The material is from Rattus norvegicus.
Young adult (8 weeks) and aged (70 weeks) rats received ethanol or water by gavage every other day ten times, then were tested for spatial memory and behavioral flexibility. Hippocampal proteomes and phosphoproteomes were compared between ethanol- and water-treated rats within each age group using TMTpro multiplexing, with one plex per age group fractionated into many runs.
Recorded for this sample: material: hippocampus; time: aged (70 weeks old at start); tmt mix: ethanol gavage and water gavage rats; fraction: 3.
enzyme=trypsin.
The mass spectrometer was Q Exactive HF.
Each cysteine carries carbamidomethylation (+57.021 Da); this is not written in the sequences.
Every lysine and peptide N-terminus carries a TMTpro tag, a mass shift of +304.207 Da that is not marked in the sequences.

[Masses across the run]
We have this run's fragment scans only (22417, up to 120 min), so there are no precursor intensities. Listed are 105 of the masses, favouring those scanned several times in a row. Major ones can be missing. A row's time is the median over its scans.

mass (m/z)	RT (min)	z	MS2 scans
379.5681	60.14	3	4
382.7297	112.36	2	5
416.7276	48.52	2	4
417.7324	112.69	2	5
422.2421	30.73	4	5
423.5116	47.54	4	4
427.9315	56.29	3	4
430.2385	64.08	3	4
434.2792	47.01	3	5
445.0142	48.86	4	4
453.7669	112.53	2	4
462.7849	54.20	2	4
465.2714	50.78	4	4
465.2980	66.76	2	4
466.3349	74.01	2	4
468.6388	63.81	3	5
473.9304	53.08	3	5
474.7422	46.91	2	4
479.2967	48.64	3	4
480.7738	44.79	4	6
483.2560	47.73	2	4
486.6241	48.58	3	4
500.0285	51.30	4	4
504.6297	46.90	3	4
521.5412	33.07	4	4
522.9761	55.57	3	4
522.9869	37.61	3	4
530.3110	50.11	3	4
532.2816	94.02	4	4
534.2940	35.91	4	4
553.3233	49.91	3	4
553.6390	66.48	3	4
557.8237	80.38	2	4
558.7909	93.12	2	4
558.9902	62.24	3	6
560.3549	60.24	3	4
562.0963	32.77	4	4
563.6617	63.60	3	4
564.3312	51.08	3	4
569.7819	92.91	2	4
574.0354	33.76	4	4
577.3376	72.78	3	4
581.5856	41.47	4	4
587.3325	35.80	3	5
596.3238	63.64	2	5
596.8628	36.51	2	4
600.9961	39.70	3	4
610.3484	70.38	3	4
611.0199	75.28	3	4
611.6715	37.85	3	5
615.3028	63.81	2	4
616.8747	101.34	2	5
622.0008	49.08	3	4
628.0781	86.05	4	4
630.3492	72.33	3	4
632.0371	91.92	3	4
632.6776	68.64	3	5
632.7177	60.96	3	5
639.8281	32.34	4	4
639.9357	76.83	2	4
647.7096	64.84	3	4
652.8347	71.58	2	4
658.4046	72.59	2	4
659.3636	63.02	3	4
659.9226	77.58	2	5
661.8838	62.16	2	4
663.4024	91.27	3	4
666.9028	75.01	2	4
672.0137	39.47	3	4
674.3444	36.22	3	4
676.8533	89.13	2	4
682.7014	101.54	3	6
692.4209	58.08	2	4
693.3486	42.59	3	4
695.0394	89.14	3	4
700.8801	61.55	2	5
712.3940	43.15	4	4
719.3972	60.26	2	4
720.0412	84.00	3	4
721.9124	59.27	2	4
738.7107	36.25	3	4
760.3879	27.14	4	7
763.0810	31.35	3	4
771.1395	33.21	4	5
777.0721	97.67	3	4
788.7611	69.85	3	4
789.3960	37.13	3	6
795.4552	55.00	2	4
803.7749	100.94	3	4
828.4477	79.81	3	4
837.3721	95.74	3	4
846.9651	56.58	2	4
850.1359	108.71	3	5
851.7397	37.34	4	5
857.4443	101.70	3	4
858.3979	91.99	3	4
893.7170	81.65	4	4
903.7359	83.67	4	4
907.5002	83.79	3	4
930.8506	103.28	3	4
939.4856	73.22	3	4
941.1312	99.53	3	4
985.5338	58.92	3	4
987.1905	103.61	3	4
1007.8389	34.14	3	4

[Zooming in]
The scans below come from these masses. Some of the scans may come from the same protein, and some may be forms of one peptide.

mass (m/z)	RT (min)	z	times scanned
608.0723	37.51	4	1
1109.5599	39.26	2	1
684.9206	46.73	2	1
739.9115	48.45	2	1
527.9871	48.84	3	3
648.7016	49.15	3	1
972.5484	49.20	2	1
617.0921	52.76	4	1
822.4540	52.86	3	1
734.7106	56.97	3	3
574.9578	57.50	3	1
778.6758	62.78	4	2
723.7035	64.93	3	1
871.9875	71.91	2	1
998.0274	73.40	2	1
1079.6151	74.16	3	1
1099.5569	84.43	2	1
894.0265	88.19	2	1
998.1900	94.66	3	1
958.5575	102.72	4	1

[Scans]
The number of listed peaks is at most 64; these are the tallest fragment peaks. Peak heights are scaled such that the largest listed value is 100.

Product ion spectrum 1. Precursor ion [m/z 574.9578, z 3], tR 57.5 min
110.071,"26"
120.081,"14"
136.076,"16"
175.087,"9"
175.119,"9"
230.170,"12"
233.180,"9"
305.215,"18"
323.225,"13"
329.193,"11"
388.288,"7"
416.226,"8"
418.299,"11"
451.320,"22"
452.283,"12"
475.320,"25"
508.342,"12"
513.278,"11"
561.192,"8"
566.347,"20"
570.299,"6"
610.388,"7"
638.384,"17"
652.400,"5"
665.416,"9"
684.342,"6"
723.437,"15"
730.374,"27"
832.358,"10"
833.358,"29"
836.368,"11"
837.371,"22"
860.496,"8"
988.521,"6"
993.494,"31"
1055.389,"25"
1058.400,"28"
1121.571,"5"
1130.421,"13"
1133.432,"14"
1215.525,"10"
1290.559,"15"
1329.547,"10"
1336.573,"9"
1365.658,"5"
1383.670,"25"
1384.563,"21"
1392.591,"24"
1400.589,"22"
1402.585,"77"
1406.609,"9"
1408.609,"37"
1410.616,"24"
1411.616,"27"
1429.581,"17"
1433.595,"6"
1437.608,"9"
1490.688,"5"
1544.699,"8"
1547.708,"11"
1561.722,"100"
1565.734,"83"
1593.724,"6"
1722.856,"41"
Annotation: 451.320 = y1 +K, 508.342 = y2 +G, 993.494 = y6, 452.283 = b1 +F, 730.374 = b3 +YD, 1215.525 = b7, 1722.856 = precursor, 120.081 = imm. F, 136.076 = imm. Y, 305.215 = cleaved tag
First choice: FYDANYDGK, carrying a sodium ion in place of a proton (+21.982 Da) at an undetermined site [40%]
From: Microtubule-associated protein RP/EB family member 2 (Mapre2, Q3B8Q0), if the peptide is right

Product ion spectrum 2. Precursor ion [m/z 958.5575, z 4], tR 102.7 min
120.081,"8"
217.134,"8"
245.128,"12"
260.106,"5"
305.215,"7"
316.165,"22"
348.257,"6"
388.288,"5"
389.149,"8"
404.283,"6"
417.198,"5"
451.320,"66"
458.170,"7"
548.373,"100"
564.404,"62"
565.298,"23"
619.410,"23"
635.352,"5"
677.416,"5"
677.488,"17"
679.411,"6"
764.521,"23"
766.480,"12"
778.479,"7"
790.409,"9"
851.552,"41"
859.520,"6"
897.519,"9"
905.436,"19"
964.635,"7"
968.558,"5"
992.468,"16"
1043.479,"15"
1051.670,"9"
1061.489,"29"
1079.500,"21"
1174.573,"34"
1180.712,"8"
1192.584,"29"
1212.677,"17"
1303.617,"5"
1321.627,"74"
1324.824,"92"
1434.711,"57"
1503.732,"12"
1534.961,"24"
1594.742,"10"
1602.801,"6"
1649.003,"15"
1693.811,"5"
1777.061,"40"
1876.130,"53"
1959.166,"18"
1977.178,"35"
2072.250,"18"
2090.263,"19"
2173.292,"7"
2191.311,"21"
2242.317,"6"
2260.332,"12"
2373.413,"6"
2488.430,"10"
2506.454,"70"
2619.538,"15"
Annotation: 451.320 = y1 +K, 548.373 = y2 +P, 619.410 = y3 +A, 766.480 = y4 +F, 897.519 = y5 +M, 968.558 = y6 +A, 1212.677 = y8 +PF, 404.283 = b1 +V, 679.411 = b4 +GAF, 778.479 = b5 +V, 1324.824 = b7 +NK, 1534.961 = b9 +PI, 1649.003 = b10 +N, 1777.061 = b11 +Q, 1876.130 = b12 +V, 1977.178 = b13 +T, 2090.263 = b14 +L, 2191.311 = b15 +T, 2506.454 = b18 +SLD, 2619.538 = b19 +I, 1959.166 = b13-H2O, 2072.250 = b14-H2O, 2173.292 = b15-H2O, 2260.332 = b16-H2O, 2373.413 = b17-H2O, 2488.430 = b18-H2O, 217.134 = int(PF-CO), 245.128 = int(PF), 316.165 = int(PFA), 417.198 = int(TSLD), 120.081 = imm. F, 305.215 = cleaved tag
First choice: VGAFVNKPINQVTLTSLDIPFAMFAPK [99%]
From: Autophagy-related protein 13 (Atg13, A0A8I5Y5V4)

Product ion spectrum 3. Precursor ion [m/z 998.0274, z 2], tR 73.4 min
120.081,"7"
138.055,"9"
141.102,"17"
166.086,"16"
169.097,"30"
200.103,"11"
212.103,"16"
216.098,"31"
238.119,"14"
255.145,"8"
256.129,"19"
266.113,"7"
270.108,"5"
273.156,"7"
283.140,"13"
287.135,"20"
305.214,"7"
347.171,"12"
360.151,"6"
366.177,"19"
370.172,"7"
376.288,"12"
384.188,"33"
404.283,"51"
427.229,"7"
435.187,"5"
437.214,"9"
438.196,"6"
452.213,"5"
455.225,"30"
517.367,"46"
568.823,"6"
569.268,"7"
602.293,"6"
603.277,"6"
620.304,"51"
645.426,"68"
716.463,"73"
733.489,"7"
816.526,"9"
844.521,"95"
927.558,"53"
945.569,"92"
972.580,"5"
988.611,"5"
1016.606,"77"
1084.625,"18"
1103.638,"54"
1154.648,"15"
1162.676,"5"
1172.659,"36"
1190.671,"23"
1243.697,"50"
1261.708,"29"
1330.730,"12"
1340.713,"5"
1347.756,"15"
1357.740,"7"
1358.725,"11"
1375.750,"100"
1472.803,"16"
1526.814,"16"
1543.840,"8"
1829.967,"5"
Annotation: 166.086 = y1 +F, 452.213 = y4 +SQA, 620.304 = y6 +PA, 404.283 = b1 +V, 517.367 = b2 +I, 645.426 = b3 +Q, 716.463 = b4 +A, 844.521 = b5 +Q, 945.569 = b6 +T, 1016.606 = b7 +A, 1103.638 = b8 +S, 1190.671 = b9 +S, 1261.708 = b10 +A, 1375.750 = b11 +N, 1472.803 = b12 +P, 1543.840 = b13 +A, 1829.967 = b16 +SQA, 347.171 = y3-H2O, 435.187 = y4-NH3, 602.293 = y6-H2O, 603.277 = y6-NH3, 927.558 = b6-H2O, 1172.659 = b9-H2O, 1243.697 = b10-H2O, 1357.740 = b11-H2O, 1358.725 = b11-NH3, 1526.814 = b13-NH3, 376.288 = a1, 816.526 = a5, 988.611 = a7, 1162.676 = a9, 1347.756 = a11, 141.102 = int(PA-CO), 169.097 = int(PA), 200.103 = int(QA), 212.103 = int(NP), 216.098 = int(SQ), 238.119 = int(PAS-H2O), 256.129 = int(PAS), 283.140 = int(ANP), 287.135 = int(ASQ), 360.151 = int(SSAN), 370.172 = int(SANP), 384.188 = int(PASQ), 455.225 = int(PASQA), 120.081 = imm. F, 305.214 = cleaved tag
First choice: VIQAQTASSANPASQAF [99%]
From: Syntenin-1 (Sdcbp, Q9JI92)

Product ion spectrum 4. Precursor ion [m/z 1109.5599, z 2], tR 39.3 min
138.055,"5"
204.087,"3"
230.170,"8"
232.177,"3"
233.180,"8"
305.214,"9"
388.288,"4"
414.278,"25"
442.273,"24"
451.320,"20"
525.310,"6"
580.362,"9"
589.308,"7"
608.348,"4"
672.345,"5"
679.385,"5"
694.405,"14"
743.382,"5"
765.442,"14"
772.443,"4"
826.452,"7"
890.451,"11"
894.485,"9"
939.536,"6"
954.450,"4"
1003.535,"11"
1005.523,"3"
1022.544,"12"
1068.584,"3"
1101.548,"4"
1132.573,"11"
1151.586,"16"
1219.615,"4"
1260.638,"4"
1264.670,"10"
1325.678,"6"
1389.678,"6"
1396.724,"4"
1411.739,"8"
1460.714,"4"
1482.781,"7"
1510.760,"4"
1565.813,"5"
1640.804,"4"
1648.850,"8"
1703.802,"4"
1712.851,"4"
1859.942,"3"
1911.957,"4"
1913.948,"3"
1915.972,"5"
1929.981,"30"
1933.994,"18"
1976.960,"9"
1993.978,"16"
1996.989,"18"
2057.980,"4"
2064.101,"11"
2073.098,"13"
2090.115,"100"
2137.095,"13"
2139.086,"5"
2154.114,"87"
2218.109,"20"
Annotation: 451.320 = y1 +K, 580.362 = y2 +E, 694.405 = y3 +N, 765.442 = y4 +A, 894.485 = y5 +E, 1022.544 = y6 +Q, 1151.586 = y7 +E, 1264.670 = y8 +I, 1411.739 = y9 +F, 1482.781 = y10 +A, 442.273 = b1 +H, 589.308 = b2 +M[Oxidation], 954.450 = b5 +M[Oxidation]AF, 1005.523 = y6-NH3, 1565.813 = y11-CH4SO, 1712.851 = y12-CH4SO, 525.310 = b2-CH4SO, 672.345 = b3-CH4SO, 743.382 = b4-CH4SO, 890.451 = b5-CH4SO, 1003.535 = b6-CH4SO, 1132.573 = b7-CH4SO, 1260.638 = b8-CH4SO, 1389.678 = b9-CH4SO, 1460.714 = b10-CH4SO, 1703.802 = b12-CH4SO, 414.278 = a1, 2218.109 = precursor, 305.214 = cleaved tag
First choice: HM[Oxidation]M[Oxidation]AFIEQEANEK [99%]
From: V-type proton ATPase subunit E 1 (Atp6v1e1, Q6PCU2)

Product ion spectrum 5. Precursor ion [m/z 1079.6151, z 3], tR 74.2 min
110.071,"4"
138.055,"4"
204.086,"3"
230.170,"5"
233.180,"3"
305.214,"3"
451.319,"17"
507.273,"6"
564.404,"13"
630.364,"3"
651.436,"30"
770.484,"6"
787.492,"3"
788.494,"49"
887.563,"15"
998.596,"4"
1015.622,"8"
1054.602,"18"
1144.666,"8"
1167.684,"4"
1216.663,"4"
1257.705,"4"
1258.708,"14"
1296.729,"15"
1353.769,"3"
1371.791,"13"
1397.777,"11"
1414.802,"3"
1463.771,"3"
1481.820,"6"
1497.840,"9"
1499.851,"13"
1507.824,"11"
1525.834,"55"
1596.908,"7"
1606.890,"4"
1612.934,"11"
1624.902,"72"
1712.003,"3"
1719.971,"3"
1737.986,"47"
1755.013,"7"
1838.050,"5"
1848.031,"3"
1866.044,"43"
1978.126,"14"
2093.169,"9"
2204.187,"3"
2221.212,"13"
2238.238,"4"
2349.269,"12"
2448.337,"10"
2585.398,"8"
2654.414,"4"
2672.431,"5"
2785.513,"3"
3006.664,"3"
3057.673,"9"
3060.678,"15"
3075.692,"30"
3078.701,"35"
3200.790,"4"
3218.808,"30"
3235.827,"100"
Annotation: 451.319 = y1 +K, 564.404 = y2 +L, 651.436 = y3 +S, 788.494 = y4 +H, 887.563 = y5 +V, 1015.622 = y6 +Q, 1144.666 = y7 +E, 1258.708 = y8 +N, 1371.791 = y9 +L, 1499.851 = y10 +Q, 1612.934 = y11 +I, 1712.003 = y12 +V, 507.273 = b2 +SD, 1054.602 = b4 +KD, 1167.684 = b5 +L, 1296.729 = b6 +E, 1397.777 = b7 +T, 1525.834 = b8 +Q, 1624.902 = b9 +V, 1737.986 = b10 +I, 1866.044 = b11 +Q, 2093.169 = b13 +LN, 770.484 = y4-H2O, 998.596 = y6-NH3, 1353.769 = y9-H2O, 1507.824 = b8-H2O, 1606.890 = b9-H2O, 1719.971 = b10-H2O, 1848.031 = b11-H2O, 2204.187 = b14-H2O, 1216.663 = b16-NH3++, 1497.840 = a8, 1596.908 = a9, 1838.050 = a11, 110.071 = imm. H, 305.214 = cleaved tag
First choice: SDKDLETQVIQLNEQVHSLK [99%]
From: Microtubule-associated protein RP/EB family member 2 (Mapre2, Q3B8Q0)

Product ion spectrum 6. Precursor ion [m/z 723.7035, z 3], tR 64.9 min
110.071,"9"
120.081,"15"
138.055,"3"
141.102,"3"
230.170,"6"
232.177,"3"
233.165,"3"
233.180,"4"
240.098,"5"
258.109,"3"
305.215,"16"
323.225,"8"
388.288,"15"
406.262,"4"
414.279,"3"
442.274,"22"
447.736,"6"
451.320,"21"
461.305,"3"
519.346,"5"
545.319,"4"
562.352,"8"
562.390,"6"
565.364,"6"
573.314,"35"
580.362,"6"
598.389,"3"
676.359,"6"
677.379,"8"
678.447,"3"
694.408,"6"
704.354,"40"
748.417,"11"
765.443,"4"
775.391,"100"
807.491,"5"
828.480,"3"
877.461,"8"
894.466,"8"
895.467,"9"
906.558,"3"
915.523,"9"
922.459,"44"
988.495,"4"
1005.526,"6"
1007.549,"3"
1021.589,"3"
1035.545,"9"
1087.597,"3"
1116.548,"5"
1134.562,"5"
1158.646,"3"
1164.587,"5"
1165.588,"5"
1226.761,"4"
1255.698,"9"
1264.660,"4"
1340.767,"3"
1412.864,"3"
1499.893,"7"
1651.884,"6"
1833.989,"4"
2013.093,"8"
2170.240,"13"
Annotation: no ion series assigned
First choice: no reliable match

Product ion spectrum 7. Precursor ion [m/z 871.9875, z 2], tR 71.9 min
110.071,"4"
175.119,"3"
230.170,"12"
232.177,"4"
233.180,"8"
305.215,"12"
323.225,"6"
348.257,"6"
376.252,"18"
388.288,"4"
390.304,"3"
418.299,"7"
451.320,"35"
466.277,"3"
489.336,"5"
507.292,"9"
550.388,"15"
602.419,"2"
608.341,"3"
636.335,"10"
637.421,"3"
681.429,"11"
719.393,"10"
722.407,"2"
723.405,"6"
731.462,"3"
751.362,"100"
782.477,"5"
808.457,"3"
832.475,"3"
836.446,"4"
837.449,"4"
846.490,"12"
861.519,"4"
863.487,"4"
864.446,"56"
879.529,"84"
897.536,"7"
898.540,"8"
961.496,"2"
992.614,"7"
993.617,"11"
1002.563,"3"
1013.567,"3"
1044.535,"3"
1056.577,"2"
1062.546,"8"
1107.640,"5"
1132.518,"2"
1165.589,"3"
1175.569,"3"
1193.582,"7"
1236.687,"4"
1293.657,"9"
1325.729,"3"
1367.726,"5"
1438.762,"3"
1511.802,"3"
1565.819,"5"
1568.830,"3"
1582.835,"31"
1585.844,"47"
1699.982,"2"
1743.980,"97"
Annotation: 451.320 = y1 +K, 550.388 = y2 +V, 681.429 = y3 +M, 782.477 = y4 +T, 879.529 = y5 +P, 992.614 = y6 +I, 1107.640 = y7 +D, 1236.687 = y8 +E, 1367.726 = y9 +M, 376.252 = b1 +A, 507.292 = b2 +M, 636.335 = b3 +E, 751.362 = b4 +D, 864.446 = b5 +I, 961.496 = b6 +P, 1062.546 = b7 +T, 1193.582 = b8 +M, 861.519 = y5-H2O, 1044.535 = b7-H2O, 1175.569 = b8-H2O, 348.257 = a1, 608.341 = a3, 836.446 = a5, 1165.589 = a8, 305.215 = cleaved tag, 837.449 = a5 13C
First choice: AMEDIPTMVK [99%]
From: Urea transporter 1 (Slc14a1, A0A8I5ZWN6)

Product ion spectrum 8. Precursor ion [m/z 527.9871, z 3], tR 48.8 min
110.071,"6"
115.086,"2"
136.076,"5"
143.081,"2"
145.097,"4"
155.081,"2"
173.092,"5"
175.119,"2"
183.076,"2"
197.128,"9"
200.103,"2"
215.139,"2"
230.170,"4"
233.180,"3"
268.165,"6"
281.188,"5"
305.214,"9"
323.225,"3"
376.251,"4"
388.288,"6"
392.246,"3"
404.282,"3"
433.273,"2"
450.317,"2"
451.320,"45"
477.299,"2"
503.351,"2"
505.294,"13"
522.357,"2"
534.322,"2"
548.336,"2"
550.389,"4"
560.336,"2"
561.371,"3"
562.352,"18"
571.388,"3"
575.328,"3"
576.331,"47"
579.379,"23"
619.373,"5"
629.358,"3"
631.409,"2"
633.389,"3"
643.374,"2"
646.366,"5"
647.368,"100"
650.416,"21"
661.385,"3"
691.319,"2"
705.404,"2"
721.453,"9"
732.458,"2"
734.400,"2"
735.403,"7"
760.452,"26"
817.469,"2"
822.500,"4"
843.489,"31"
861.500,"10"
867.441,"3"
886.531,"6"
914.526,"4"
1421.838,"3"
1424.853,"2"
Annotation: 451.320 = y1 +K, 579.379 = y2 +Q, 650.416 = y3 +A, 721.453 = y4 +A, 822.500 = y5 +T, 376.251 = b1 +A, 505.294 = b2 +E, 576.331 = b3 +A, 647.368 = b4 +A, 760.452 = b5 +L, 861.500 = b6 +T, 561.371 = y2-H2O, 562.352 = y2-NH3, 633.389 = y3-NH3, 629.358 = b4-H2O, 843.489 = b6-H2O, 914.526 = b7-H2O, 477.299 = a2, 548.336 = a3, 619.373 = a4, 732.458 = a5, 115.086 = int(AA-CO), 143.081 = int(AA), 145.097 = int(TA-CO), 155.081 = int(TA-H2O), 173.092 = int(TA), 197.128 = int(LT-H2O), 200.103 = int(AQ), 215.139 = int(LT), 305.214 = cleaved tag
First choice: AEAALTAAQK [99%]
From: Junctophilin (Jph3, D3ZWH2)

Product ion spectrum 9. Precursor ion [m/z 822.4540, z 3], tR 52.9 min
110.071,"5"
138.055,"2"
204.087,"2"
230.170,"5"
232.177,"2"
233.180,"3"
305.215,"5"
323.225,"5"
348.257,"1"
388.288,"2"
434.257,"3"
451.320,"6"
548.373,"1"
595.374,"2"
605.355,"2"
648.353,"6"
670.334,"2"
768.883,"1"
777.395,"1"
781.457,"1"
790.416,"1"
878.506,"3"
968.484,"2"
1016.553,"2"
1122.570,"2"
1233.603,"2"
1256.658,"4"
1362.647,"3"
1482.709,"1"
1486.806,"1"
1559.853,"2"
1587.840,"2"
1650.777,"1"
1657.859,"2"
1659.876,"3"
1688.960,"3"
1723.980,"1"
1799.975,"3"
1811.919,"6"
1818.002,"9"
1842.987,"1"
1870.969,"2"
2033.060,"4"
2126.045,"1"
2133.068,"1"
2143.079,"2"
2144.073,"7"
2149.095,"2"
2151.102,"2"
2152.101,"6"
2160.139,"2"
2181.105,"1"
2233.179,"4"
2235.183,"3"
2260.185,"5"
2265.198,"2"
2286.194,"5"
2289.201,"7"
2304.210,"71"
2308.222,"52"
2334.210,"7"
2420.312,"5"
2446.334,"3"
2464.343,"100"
Annotation: no ion series assigned
First choice: not identified

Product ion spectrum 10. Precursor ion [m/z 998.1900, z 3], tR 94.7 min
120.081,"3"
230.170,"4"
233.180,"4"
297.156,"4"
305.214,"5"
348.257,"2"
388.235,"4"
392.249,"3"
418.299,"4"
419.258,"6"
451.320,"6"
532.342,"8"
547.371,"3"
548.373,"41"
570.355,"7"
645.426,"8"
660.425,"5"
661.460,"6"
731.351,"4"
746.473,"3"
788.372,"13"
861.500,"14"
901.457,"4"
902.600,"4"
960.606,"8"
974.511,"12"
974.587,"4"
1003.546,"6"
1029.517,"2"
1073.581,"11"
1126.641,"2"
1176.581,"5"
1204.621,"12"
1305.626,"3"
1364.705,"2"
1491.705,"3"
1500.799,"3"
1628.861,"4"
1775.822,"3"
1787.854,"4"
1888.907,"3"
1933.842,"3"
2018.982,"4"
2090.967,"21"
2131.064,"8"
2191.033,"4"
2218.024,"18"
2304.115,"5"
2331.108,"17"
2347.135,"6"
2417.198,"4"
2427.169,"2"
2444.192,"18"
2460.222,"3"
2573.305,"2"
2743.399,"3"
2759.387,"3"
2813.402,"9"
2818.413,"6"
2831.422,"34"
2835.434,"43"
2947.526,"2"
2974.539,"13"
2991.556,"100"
Annotation: 451.320 = y1 +K, 548.373 = y2 +P, 661.460 = y3 +L, 902.600 = y5 +QL, 1126.641 = y7 +SD[Cation:Na], 1500.799 = y10 +CTL, 1628.861 = y11 +Q, 2018.982 = y14 +CTE, 419.258 = b1 +N, 532.342 = b2 +L, 645.426 = b3 +I, 746.473 = b4 +T, 861.500 = b5 +D, 974.587 = b6 +I, 1364.705 = b9 +CTE, 2090.967 = b15, 2331.108 = y17-NH3, 2444.192 = y18-NH3, 2427.169 = b18-H2O, 305.214 = cleaved tag
First choice: NLITDICTEQCTLSDQLLPK with a sodium ion in place of a proton (+21.982 Da) (unlocalised) [90%]
From: Nck-associated protein 1 (Nckap1, P55161)

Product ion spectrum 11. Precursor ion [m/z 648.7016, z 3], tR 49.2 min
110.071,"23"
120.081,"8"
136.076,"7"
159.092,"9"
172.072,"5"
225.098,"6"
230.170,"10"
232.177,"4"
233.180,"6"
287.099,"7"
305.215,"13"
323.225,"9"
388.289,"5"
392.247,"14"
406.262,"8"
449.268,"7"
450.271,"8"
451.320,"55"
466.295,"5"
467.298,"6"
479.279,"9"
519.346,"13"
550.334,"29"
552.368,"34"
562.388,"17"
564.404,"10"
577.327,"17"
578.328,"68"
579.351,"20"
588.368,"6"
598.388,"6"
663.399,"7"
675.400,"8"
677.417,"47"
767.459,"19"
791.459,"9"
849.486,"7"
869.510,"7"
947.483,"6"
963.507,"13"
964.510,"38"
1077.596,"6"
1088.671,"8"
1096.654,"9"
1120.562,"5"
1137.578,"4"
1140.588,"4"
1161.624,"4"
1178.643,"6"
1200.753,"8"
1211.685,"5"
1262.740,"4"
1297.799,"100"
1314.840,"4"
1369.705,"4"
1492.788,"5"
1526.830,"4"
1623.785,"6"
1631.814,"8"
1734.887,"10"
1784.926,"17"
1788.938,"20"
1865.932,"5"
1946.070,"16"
Annotation: 451.320 = y1 +K, 552.368 = y2 +T, 767.459 = y4 +SQ, 577.327 = y8++, 392.247 = b1 +S, 479.279 = b2 +S, 677.417 = b4 +VV, 791.459 = b5 +N, 963.507 = b7 +GD, 663.399 = y3-NH3, 287.099 = int(NGD), 305.215 = cleaved tag
First choice: SSVVNGDLTSQTK [99%]
From: Spire-type actin nucleation factor 1 (Spire1, A0A0G2JZR0)

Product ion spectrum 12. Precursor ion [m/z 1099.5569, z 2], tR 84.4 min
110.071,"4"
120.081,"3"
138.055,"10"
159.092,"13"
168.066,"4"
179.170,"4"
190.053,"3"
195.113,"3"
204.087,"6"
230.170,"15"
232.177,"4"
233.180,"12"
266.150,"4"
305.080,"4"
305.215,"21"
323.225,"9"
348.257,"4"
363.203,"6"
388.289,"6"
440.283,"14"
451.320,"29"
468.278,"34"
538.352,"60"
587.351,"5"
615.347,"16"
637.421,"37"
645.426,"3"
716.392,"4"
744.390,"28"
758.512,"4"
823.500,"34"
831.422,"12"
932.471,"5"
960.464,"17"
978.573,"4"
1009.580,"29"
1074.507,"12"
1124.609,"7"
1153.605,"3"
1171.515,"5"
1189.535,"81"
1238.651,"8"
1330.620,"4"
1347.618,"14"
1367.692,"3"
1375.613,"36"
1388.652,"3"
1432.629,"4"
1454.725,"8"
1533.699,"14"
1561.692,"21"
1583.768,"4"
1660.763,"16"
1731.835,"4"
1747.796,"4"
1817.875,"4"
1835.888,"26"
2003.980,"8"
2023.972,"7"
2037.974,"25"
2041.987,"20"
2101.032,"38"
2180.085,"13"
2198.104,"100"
Annotation: 451.320 = y1 +K, 538.352 = y2 +S, 637.421 = y3 +V, 823.500 = y4 +W, 1009.580 = y5 +W, 1124.609 = y6 +D, 1238.651 = y7 +N, 1367.692 = y8 +E, 1454.725 = y9 +S, 1583.768 = y10 +E, 468.278 = b1 +Y, 615.347 = b2 +F, 744.390 = b3 +E, 831.422 = b4 +S, 960.464 = b5 +E, 1074.507 = b6 +N, 1189.535 = b7 +D, 1375.613 = b8 +W, 1561.692 = b9 +W, 1660.763 = b10 +V, 1747.796 = b11 +S, 1171.515 = b7-H2O, 440.283 = a1, 587.351 = a2, 716.392 = a3, 932.471 = a5, 1347.618 = a8, 1533.699 = a9, 2198.104 = precursor, 120.081 = imm. F, 159.092 = imm. W, 305.215 = cleaved tag
First choice: YFESENDWWVSK [99%]
From: Actin-related protein 2/3 complex subunit 1A (Arpc1a, Q99PD4)

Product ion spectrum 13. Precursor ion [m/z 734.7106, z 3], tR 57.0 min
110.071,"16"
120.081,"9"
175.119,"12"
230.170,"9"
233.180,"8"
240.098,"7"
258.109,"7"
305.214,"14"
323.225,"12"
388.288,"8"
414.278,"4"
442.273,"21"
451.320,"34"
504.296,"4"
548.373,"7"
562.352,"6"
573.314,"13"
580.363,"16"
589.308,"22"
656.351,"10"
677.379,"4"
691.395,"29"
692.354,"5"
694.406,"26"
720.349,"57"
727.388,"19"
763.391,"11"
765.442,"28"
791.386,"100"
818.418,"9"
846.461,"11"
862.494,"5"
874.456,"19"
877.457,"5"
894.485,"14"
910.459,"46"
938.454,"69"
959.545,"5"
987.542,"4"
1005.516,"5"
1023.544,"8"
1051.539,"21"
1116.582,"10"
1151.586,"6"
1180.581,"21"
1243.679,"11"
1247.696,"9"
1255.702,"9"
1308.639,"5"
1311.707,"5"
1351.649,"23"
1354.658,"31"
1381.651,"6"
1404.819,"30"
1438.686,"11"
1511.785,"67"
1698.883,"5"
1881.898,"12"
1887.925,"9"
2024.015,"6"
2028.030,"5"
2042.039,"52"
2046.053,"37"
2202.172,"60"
Compared with scan 4, the neutral mass is about 16.00 Da lighter. Recurring here: scan 4's b1, b2, y1, y2, y3, y4, y5 and y7. Shifted by that mass: scan 4's b5 to 938.454.
Annotation: 451.320 = y1 +K, 580.363 = y2 +E, 694.406 = y3 +N, 765.442 = y4 +A, 894.485 = y5 +E, 1151.586 = y7 +EQ, 442.273 = b1 +H, 589.308 = b2 +M[Oxidation], 720.349 = b3 +M, 791.386 = b4 +A, 938.454 = b5 +F, 1051.539 = b6 +I, 1180.581 = b7 +E, 1308.639 = b8 +Q, 562.352 = y2-H2O, 677.379 = y3-NH3, 877.457 = y5-NH3, 1005.516 = y6-NH3, 656.351 = b3-CH4SO, 727.388 = b4-CH4SO, 874.456 = b5-CH4SO, 987.542 = b6-CH4SO, 1116.582 = b7-CH4SO, 414.278 = a1, 692.354 = a3, 763.391 = a4, 910.459 = a5, 1023.544 = a6, 240.098 = int(EQ-H2O), 258.109 = int(EQ), 110.071 = imm. H, 120.081 = imm. F, 305.214 = cleaved tag
First choice: HM[Oxidation]MAFIEQEANEK [55%] or HMM[Oxidation]AFIEQEANEK [45%]
The doubt is over which residue is modified.
From: V-type proton ATPase subunit E 1 (Atp6v1e1, Q6PCU2)

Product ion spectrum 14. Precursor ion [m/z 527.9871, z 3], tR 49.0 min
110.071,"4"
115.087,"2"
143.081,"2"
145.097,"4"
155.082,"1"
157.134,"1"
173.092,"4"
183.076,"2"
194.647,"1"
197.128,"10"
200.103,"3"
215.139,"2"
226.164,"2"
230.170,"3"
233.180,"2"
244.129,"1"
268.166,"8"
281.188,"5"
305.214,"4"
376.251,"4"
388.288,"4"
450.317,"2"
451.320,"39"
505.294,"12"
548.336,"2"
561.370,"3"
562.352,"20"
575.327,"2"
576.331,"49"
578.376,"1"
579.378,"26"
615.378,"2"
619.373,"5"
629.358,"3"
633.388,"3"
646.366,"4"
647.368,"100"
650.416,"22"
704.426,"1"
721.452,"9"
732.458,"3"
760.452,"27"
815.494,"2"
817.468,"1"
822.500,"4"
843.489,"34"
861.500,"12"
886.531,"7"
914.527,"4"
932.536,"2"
The same precursor as scan 8 and at about the same time. Recurring here: scan 8's b4, b5, b6, y1, y2, y3, y4 and y5.
Annotation: 451.320 = y1 +K, 226.164 = y1++, 579.378 = y2 +Q, 650.416 = y3 +A, 721.452 = y4 +A, 822.500 = y5 +T, 376.251 = b1 +A, 505.294 = b2 +E, 576.331 = b3 +A, 647.368 = b4 +A, 760.452 = b5 +L, 861.500 = b6 +T, 932.536 = b7 +A, 561.370 = y2-H2O, 562.352 = y2-NH3, 633.388 = y3-NH3, 704.426 = y4-NH3, 629.358 = b4-H2O, 843.489 = b6-H2O, 914.527 = b7-H2O, 548.336 = a3, 619.373 = a4, 732.458 = a5, 115.087 = int(AA-CO), 143.081 = int(AA), 145.097 = int(TA-CO), 155.082 = int(TA-H2O), 173.092 = int(TA), 197.128 = int(LT-H2O), 200.103 = int(AQ), 215.139 = int(LT), 244.129 = int(TAA), 305.214 = cleaved tag
First choice: AEAALTAAQK [99%]
From: Junctophilin (Jph3, D3ZWH2)

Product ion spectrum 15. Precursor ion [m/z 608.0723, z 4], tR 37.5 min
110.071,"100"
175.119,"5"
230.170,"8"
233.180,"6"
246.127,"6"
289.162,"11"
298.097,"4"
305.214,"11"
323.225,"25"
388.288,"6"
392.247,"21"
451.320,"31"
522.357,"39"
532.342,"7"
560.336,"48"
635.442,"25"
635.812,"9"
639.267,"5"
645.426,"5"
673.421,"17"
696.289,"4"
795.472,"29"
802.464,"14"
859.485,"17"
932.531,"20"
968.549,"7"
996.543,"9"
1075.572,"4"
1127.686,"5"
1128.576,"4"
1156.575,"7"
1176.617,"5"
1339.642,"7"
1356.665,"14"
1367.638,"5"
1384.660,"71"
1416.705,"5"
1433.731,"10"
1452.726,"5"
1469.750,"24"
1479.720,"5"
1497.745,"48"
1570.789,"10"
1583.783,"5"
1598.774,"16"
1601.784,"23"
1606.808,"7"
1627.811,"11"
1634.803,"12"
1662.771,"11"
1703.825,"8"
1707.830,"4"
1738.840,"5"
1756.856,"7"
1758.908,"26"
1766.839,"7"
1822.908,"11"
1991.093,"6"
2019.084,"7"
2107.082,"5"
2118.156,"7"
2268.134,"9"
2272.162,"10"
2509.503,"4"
Annotation: 451.320 = y1 +K, 522.357 = y2 +A, 635.442 = y3 +L, 795.472 = y4 +C, 932.531 = y5 +H, 1433.731 = y9, 1570.789 = y10 +H, 1627.811 = y11 +G, 1756.856 = y12 +E, 392.247 = b1 +S, 560.336 = b3 +PA, 673.421 = b4 +I, 802.464 = b5 +E, 859.485 = b6 +G, 996.543 = b7 +H, 1156.575 = b8 +C, 635.812 = b9++ +N, 1384.660 = b10 +N, 1497.745 = b11 +I, 1634.803 = b12 +H, 1416.705 = y9-NH3, 1738.840 = y12-H2O, 1367.638 = b10-NH3, 532.342 = a3, 645.426 = a4, 968.549 = a7, 1128.576 = a8, 1356.665 = a10, 1469.750 = a11, 1606.808 = a12, 298.097 = int(HC), 110.071 = imm. H, 305.214 = cleaved tag
First choice: SPAIEGHCNNIHCLAK [99%]
From: Nck-associated protein 1 (Nckap1, P55161)

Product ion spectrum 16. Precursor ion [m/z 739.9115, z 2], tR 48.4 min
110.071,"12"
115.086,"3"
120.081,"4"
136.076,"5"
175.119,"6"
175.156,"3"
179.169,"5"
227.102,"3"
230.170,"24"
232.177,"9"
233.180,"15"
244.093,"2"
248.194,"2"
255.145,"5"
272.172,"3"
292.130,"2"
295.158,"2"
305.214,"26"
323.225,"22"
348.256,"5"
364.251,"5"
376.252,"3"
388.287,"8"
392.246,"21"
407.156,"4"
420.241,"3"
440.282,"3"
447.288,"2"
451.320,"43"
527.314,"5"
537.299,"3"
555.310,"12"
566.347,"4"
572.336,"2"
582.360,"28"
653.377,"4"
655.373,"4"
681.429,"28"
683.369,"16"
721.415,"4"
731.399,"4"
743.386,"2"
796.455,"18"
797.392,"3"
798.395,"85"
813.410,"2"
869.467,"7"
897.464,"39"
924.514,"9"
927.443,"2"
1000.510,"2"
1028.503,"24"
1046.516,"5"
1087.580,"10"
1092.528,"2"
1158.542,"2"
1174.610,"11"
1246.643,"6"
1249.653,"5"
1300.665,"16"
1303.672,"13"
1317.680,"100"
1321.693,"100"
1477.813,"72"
Annotation: 451.320 = y1 +K, 582.360 = y2 +M, 681.429 = y3 +V, 796.455 = y4 +D, 924.514 = y5 +Q, 1087.580 = y6 +Y, 392.246 = b1 +S, 555.310 = b2 +Y, 683.369 = b3 +Q, 798.395 = b4 +D, 897.464 = b5 +V, 1028.503 = b6 +M, 537.299 = b2-H2O, 364.251 = a1, 527.314 = a2, 655.373 = a3, 869.467 = a5, 1000.510 = a6, 731.399 = precursor-NH3++, 407.156 = int(YQD), 136.076 = imm. Y, 305.214 = cleaved tag
First choice: SYQDVMK [99%]
From: Spire-type actin nucleation factor 1 (Spire1, A0A0G2JZR0)

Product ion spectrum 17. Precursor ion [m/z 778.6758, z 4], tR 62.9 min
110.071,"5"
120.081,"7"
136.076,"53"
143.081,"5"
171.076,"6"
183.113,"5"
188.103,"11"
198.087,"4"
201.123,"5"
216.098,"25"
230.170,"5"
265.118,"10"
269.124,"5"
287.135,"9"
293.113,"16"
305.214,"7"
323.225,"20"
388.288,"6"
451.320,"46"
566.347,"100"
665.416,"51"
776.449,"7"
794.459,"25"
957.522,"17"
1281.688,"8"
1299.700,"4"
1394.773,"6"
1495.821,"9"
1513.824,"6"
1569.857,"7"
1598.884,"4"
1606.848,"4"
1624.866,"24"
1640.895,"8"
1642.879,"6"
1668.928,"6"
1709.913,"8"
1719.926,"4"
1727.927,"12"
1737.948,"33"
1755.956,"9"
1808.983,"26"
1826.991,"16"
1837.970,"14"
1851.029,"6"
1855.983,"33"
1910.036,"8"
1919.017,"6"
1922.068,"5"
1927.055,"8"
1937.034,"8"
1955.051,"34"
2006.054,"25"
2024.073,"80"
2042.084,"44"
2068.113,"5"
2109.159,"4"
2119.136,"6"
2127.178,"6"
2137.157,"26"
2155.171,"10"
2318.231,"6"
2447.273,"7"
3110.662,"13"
Annotation: 451.320 = y1 +K, 566.347 = y2 +D, 665.416 = y3 +V, 794.459 = y4 +E, 957.522 = y5 +Y, 1598.884 = y11, 1727.927 = b13, 1855.983 = b14 +Q, 1955.051 = b15 +V, 2042.084 = b16 +S, 2155.171 = b17 +I, 2318.231 = b18 +Y, 2447.273 = b19 +E, 776.449 = y4-H2O, 1910.036 = y14-H2O, 1709.913 = b13-H2O, 1837.970 = b14-H2O, 1937.034 = b15-H2O, 2024.073 = b16-H2O, 2137.157 = b17-H2O, 1927.055 = a15, 2127.178 = a17, 183.113 = int(SI-H2O), 201.123 = int(SI), 265.118 = int(YE-CO), 293.113 = int(YE), 110.071 = imm. H, 136.076 = imm. Y, 305.214 = cleaved tag
First choice: NTALETLHQNSITQVSIYEVDK [90%]
From: Actin-related protein 2/3 complex subunit 1A (Arpc1a, Q99PD4)

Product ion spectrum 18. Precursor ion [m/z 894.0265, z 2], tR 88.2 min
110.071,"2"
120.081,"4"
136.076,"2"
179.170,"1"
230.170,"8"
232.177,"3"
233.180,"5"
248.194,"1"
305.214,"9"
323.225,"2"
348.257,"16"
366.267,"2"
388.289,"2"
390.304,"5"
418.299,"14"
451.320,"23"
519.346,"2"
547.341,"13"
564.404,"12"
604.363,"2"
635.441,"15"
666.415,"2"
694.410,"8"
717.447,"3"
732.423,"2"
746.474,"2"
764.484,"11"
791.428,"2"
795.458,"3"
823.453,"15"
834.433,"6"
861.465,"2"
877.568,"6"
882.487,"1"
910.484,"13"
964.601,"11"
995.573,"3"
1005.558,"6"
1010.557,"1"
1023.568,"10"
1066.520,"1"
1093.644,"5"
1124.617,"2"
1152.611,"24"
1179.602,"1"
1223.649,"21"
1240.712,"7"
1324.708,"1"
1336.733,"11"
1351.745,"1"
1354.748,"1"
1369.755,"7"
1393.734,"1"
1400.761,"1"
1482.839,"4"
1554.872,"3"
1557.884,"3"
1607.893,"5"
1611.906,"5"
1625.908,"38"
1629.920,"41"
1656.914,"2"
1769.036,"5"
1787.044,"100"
Annotation: 451.320 = y1 +K, 564.404 = y2 +L, 635.441 = y3 +A, 764.484 = y4 +E, 877.568 = y5 +L, 964.601 = y6 +S, 1093.644 = y7 +E, 1240.712 = y8 +F, 1369.755 = y9 +E, 418.299 = b1 +L, 547.341 = b2 +E, 694.410 = b3 +F, 823.453 = b4 +E, 910.484 = b5 +S, 1023.568 = b6 +L, 1152.611 = b7 +E, 1223.649 = b8 +A, 1336.733 = b9 +L, 746.474 = y4-H2O, 1351.745 = y9-H2O, 1005.558 = b6-H2O, 390.304 = a1, 519.346 = a2, 666.415 = a3, 795.458 = a4, 882.487 = a5, 995.573 = a6, 1124.617 = a7, 1787.044 = precursor, 120.081 = imm. F, 305.214 = cleaved tag
First choice: LEFESLEALK [99%]
From: Anoctamin (Ano10, A0ABK0LE79)

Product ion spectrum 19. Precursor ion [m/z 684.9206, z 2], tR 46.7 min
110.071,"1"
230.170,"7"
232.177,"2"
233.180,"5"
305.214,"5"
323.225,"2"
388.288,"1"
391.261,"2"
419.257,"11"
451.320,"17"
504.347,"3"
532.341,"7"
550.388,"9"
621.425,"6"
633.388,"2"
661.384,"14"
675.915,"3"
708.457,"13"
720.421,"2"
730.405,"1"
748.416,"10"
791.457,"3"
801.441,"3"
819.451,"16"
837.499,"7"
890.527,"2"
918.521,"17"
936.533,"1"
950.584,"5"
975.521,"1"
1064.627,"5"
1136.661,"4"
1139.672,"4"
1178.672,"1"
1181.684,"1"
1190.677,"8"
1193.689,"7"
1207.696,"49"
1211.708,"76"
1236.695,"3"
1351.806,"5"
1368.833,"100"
Annotation: 451.320 = y1 +K, 550.388 = y2 +V, 621.425 = y3 +A, 708.457 = y4 +S, 837.499 = y5 +E, 950.584 = y6 +L, 419.257 = b1 +N, 532.341 = b2 +L, 661.384 = b3 +E, 748.416 = b4 +S, 819.451 = b5 +A, 918.521 = b6 +V, 730.405 = b4-H2O, 801.441 = b5-H2O, 391.261 = a1, 504.347 = a2, 633.388 = a3, 720.421 = a4, 791.457 = a5, 890.527 = a6, 675.915 = precursor-H2O++, 1368.833 = precursor, 305.214 = cleaved tag
First choice: NLESAVK [99%]
From: Nck-associated protein 1 (Nckap1, P55161)

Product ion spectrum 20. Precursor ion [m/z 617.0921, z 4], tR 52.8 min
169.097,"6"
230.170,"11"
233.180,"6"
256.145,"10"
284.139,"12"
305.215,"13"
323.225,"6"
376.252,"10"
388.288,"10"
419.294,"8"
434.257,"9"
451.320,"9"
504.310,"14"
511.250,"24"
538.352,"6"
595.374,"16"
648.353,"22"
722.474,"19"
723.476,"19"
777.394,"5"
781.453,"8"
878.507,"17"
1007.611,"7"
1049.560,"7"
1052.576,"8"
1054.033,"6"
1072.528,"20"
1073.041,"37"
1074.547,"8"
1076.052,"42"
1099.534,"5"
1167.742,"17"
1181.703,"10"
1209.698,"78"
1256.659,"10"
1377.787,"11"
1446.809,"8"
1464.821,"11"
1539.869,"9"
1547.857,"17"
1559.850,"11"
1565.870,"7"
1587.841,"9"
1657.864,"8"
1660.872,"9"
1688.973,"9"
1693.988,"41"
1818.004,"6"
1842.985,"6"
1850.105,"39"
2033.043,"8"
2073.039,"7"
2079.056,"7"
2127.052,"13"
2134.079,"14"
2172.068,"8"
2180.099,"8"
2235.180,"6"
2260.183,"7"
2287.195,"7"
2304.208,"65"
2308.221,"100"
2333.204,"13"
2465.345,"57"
Annotation: no ion series assigned
First choice: no reliable match

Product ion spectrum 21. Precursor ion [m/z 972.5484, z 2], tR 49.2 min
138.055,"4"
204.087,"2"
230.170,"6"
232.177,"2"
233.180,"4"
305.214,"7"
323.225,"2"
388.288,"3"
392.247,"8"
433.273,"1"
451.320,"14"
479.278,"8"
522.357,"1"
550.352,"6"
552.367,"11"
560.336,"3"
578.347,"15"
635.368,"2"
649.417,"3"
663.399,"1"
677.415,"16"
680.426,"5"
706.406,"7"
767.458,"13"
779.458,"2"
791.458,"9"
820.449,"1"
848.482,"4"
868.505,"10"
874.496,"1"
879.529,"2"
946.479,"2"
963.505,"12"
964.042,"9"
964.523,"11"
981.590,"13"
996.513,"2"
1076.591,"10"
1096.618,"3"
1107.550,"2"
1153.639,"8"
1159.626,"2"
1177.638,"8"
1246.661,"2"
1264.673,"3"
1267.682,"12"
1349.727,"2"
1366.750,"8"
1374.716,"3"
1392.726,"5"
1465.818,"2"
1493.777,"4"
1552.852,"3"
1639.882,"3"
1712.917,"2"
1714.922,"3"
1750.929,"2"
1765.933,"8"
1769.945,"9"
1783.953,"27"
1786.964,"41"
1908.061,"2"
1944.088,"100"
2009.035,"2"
Same neutral mass as scan 11, in a different charge state and at about the same time. Shared peaks include that scan's b1, b2, b4, b5, b7, y1, y2 and y4.
Annotation: 451.320 = y1 +K, 552.367 = y2 +T, 680.426 = y3 +Q, 767.458 = y4 +S, 868.505 = y5 +T, 981.590 = y6 +L, 1096.618 = y7 +D, 1153.639 = y8 +G, 1267.682 = y9 +N, 1366.750 = y10 +V, 1465.818 = y11 +V, 1552.852 = y12 +S, 392.247 = b1 +S, 479.278 = b2 +S, 578.347 = b3 +V, 677.415 = b4 +V, 791.458 = b5 +N, 848.482 = b6 +G, 963.505 = b7 +D, 1076.591 = b8 +L, 1177.638 = b9 +T, 1264.673 = b10 +S, 1392.726 = b11 +Q, 1493.777 = b12 +T, 663.399 = y3-NH3, 1349.727 = y10-NH3, 560.336 = b3-H2O, 946.479 = b7-NH3, 1159.626 = b9-H2O, 1246.661 = b10-H2O, 1374.716 = b11-H2O, 550.352 = a3, 649.417 = a4, 964.042 = precursor-NH3++, 1944.088 = precursor, 305.214 = cleaved tag
First choice: SSVVNGDLTSQTK [99%]
From: Spire-type actin nucleation factor 1 (Spire1, A0A0G2JZR0)

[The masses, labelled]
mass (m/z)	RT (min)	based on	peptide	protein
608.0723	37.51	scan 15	SPAIEGHCNNIHCLAK	Nckap1
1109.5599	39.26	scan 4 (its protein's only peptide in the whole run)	HM[Oxidation]M[Oxidation]AFIEQEANEK	Atp6v1e1 (rests on one peptide)
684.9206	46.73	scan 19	NLESAVK	Nckap1
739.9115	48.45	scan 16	SYQDVMK	Spire1
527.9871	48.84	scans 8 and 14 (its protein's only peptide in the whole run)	AEAALTAAQK	Jph3 (rests on one peptide)
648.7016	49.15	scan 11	SSVVNGDLTSQTK	Spire1
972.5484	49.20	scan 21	SSVVNGDLTSQTK	Spire1
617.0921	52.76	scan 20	no label	-
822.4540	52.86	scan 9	no label	-
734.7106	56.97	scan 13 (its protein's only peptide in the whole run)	HM[Oxidation]MAFIEQEANEK (site uncertain)	Atp6v1e1 (rests on one peptide)
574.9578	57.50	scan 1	FYDANYDGK and a sodium ion in place of a proton (+21.982 Da), position not fixed by the fragments (only a guess)	Mapre2, if the peptide is right
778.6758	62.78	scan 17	NTALETLHQNSITQVSIYEVDK	Arpc1a
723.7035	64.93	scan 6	no label	-
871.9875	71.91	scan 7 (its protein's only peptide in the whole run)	AMEDIPTMVK	Slc14a1 (rests on one peptide)
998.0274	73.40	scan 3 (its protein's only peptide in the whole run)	VIQAQTASSANPASQAF	Sdcbp (rests on one peptide)
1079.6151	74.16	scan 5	SDKDLETQVIQLNEQVHSLK	Mapre2
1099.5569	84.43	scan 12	YFESENDWWVSK	Arpc1a
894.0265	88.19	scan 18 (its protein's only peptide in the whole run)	LEFESLEALK	Ano10 (rests on one peptide)
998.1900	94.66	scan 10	NLITDICTEQCTLSDQLLPK with a sodium ion in place of a proton (+21.982 Da); the site is not settled	Nckap1
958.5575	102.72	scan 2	VGAFVNKPINQVTLTSLDIPFAMFAPK	Atg13

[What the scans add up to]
- Scans 10, 15 and 19: 3 peptides of Nck-associated protein 1 (Nckap1, P55161). These scans cover residues 52-58, 612-631 and 1019-1034 of its 1128 residues.
- Scans 11, 16 and 21: 2 peptides of Spire-type actin nucleation factor 1 (Spire1, A0A0G2JZR0). These scans cover residues 179-185 and 408-420 of its 798 residues.
- Scans 12 and 17: 2 peptides of Actin-related protein 2/3 complex subunit 1A (Arpc1a, Q99PD4). These scans cover residues 124-135 and 316-337 of its 370 residues.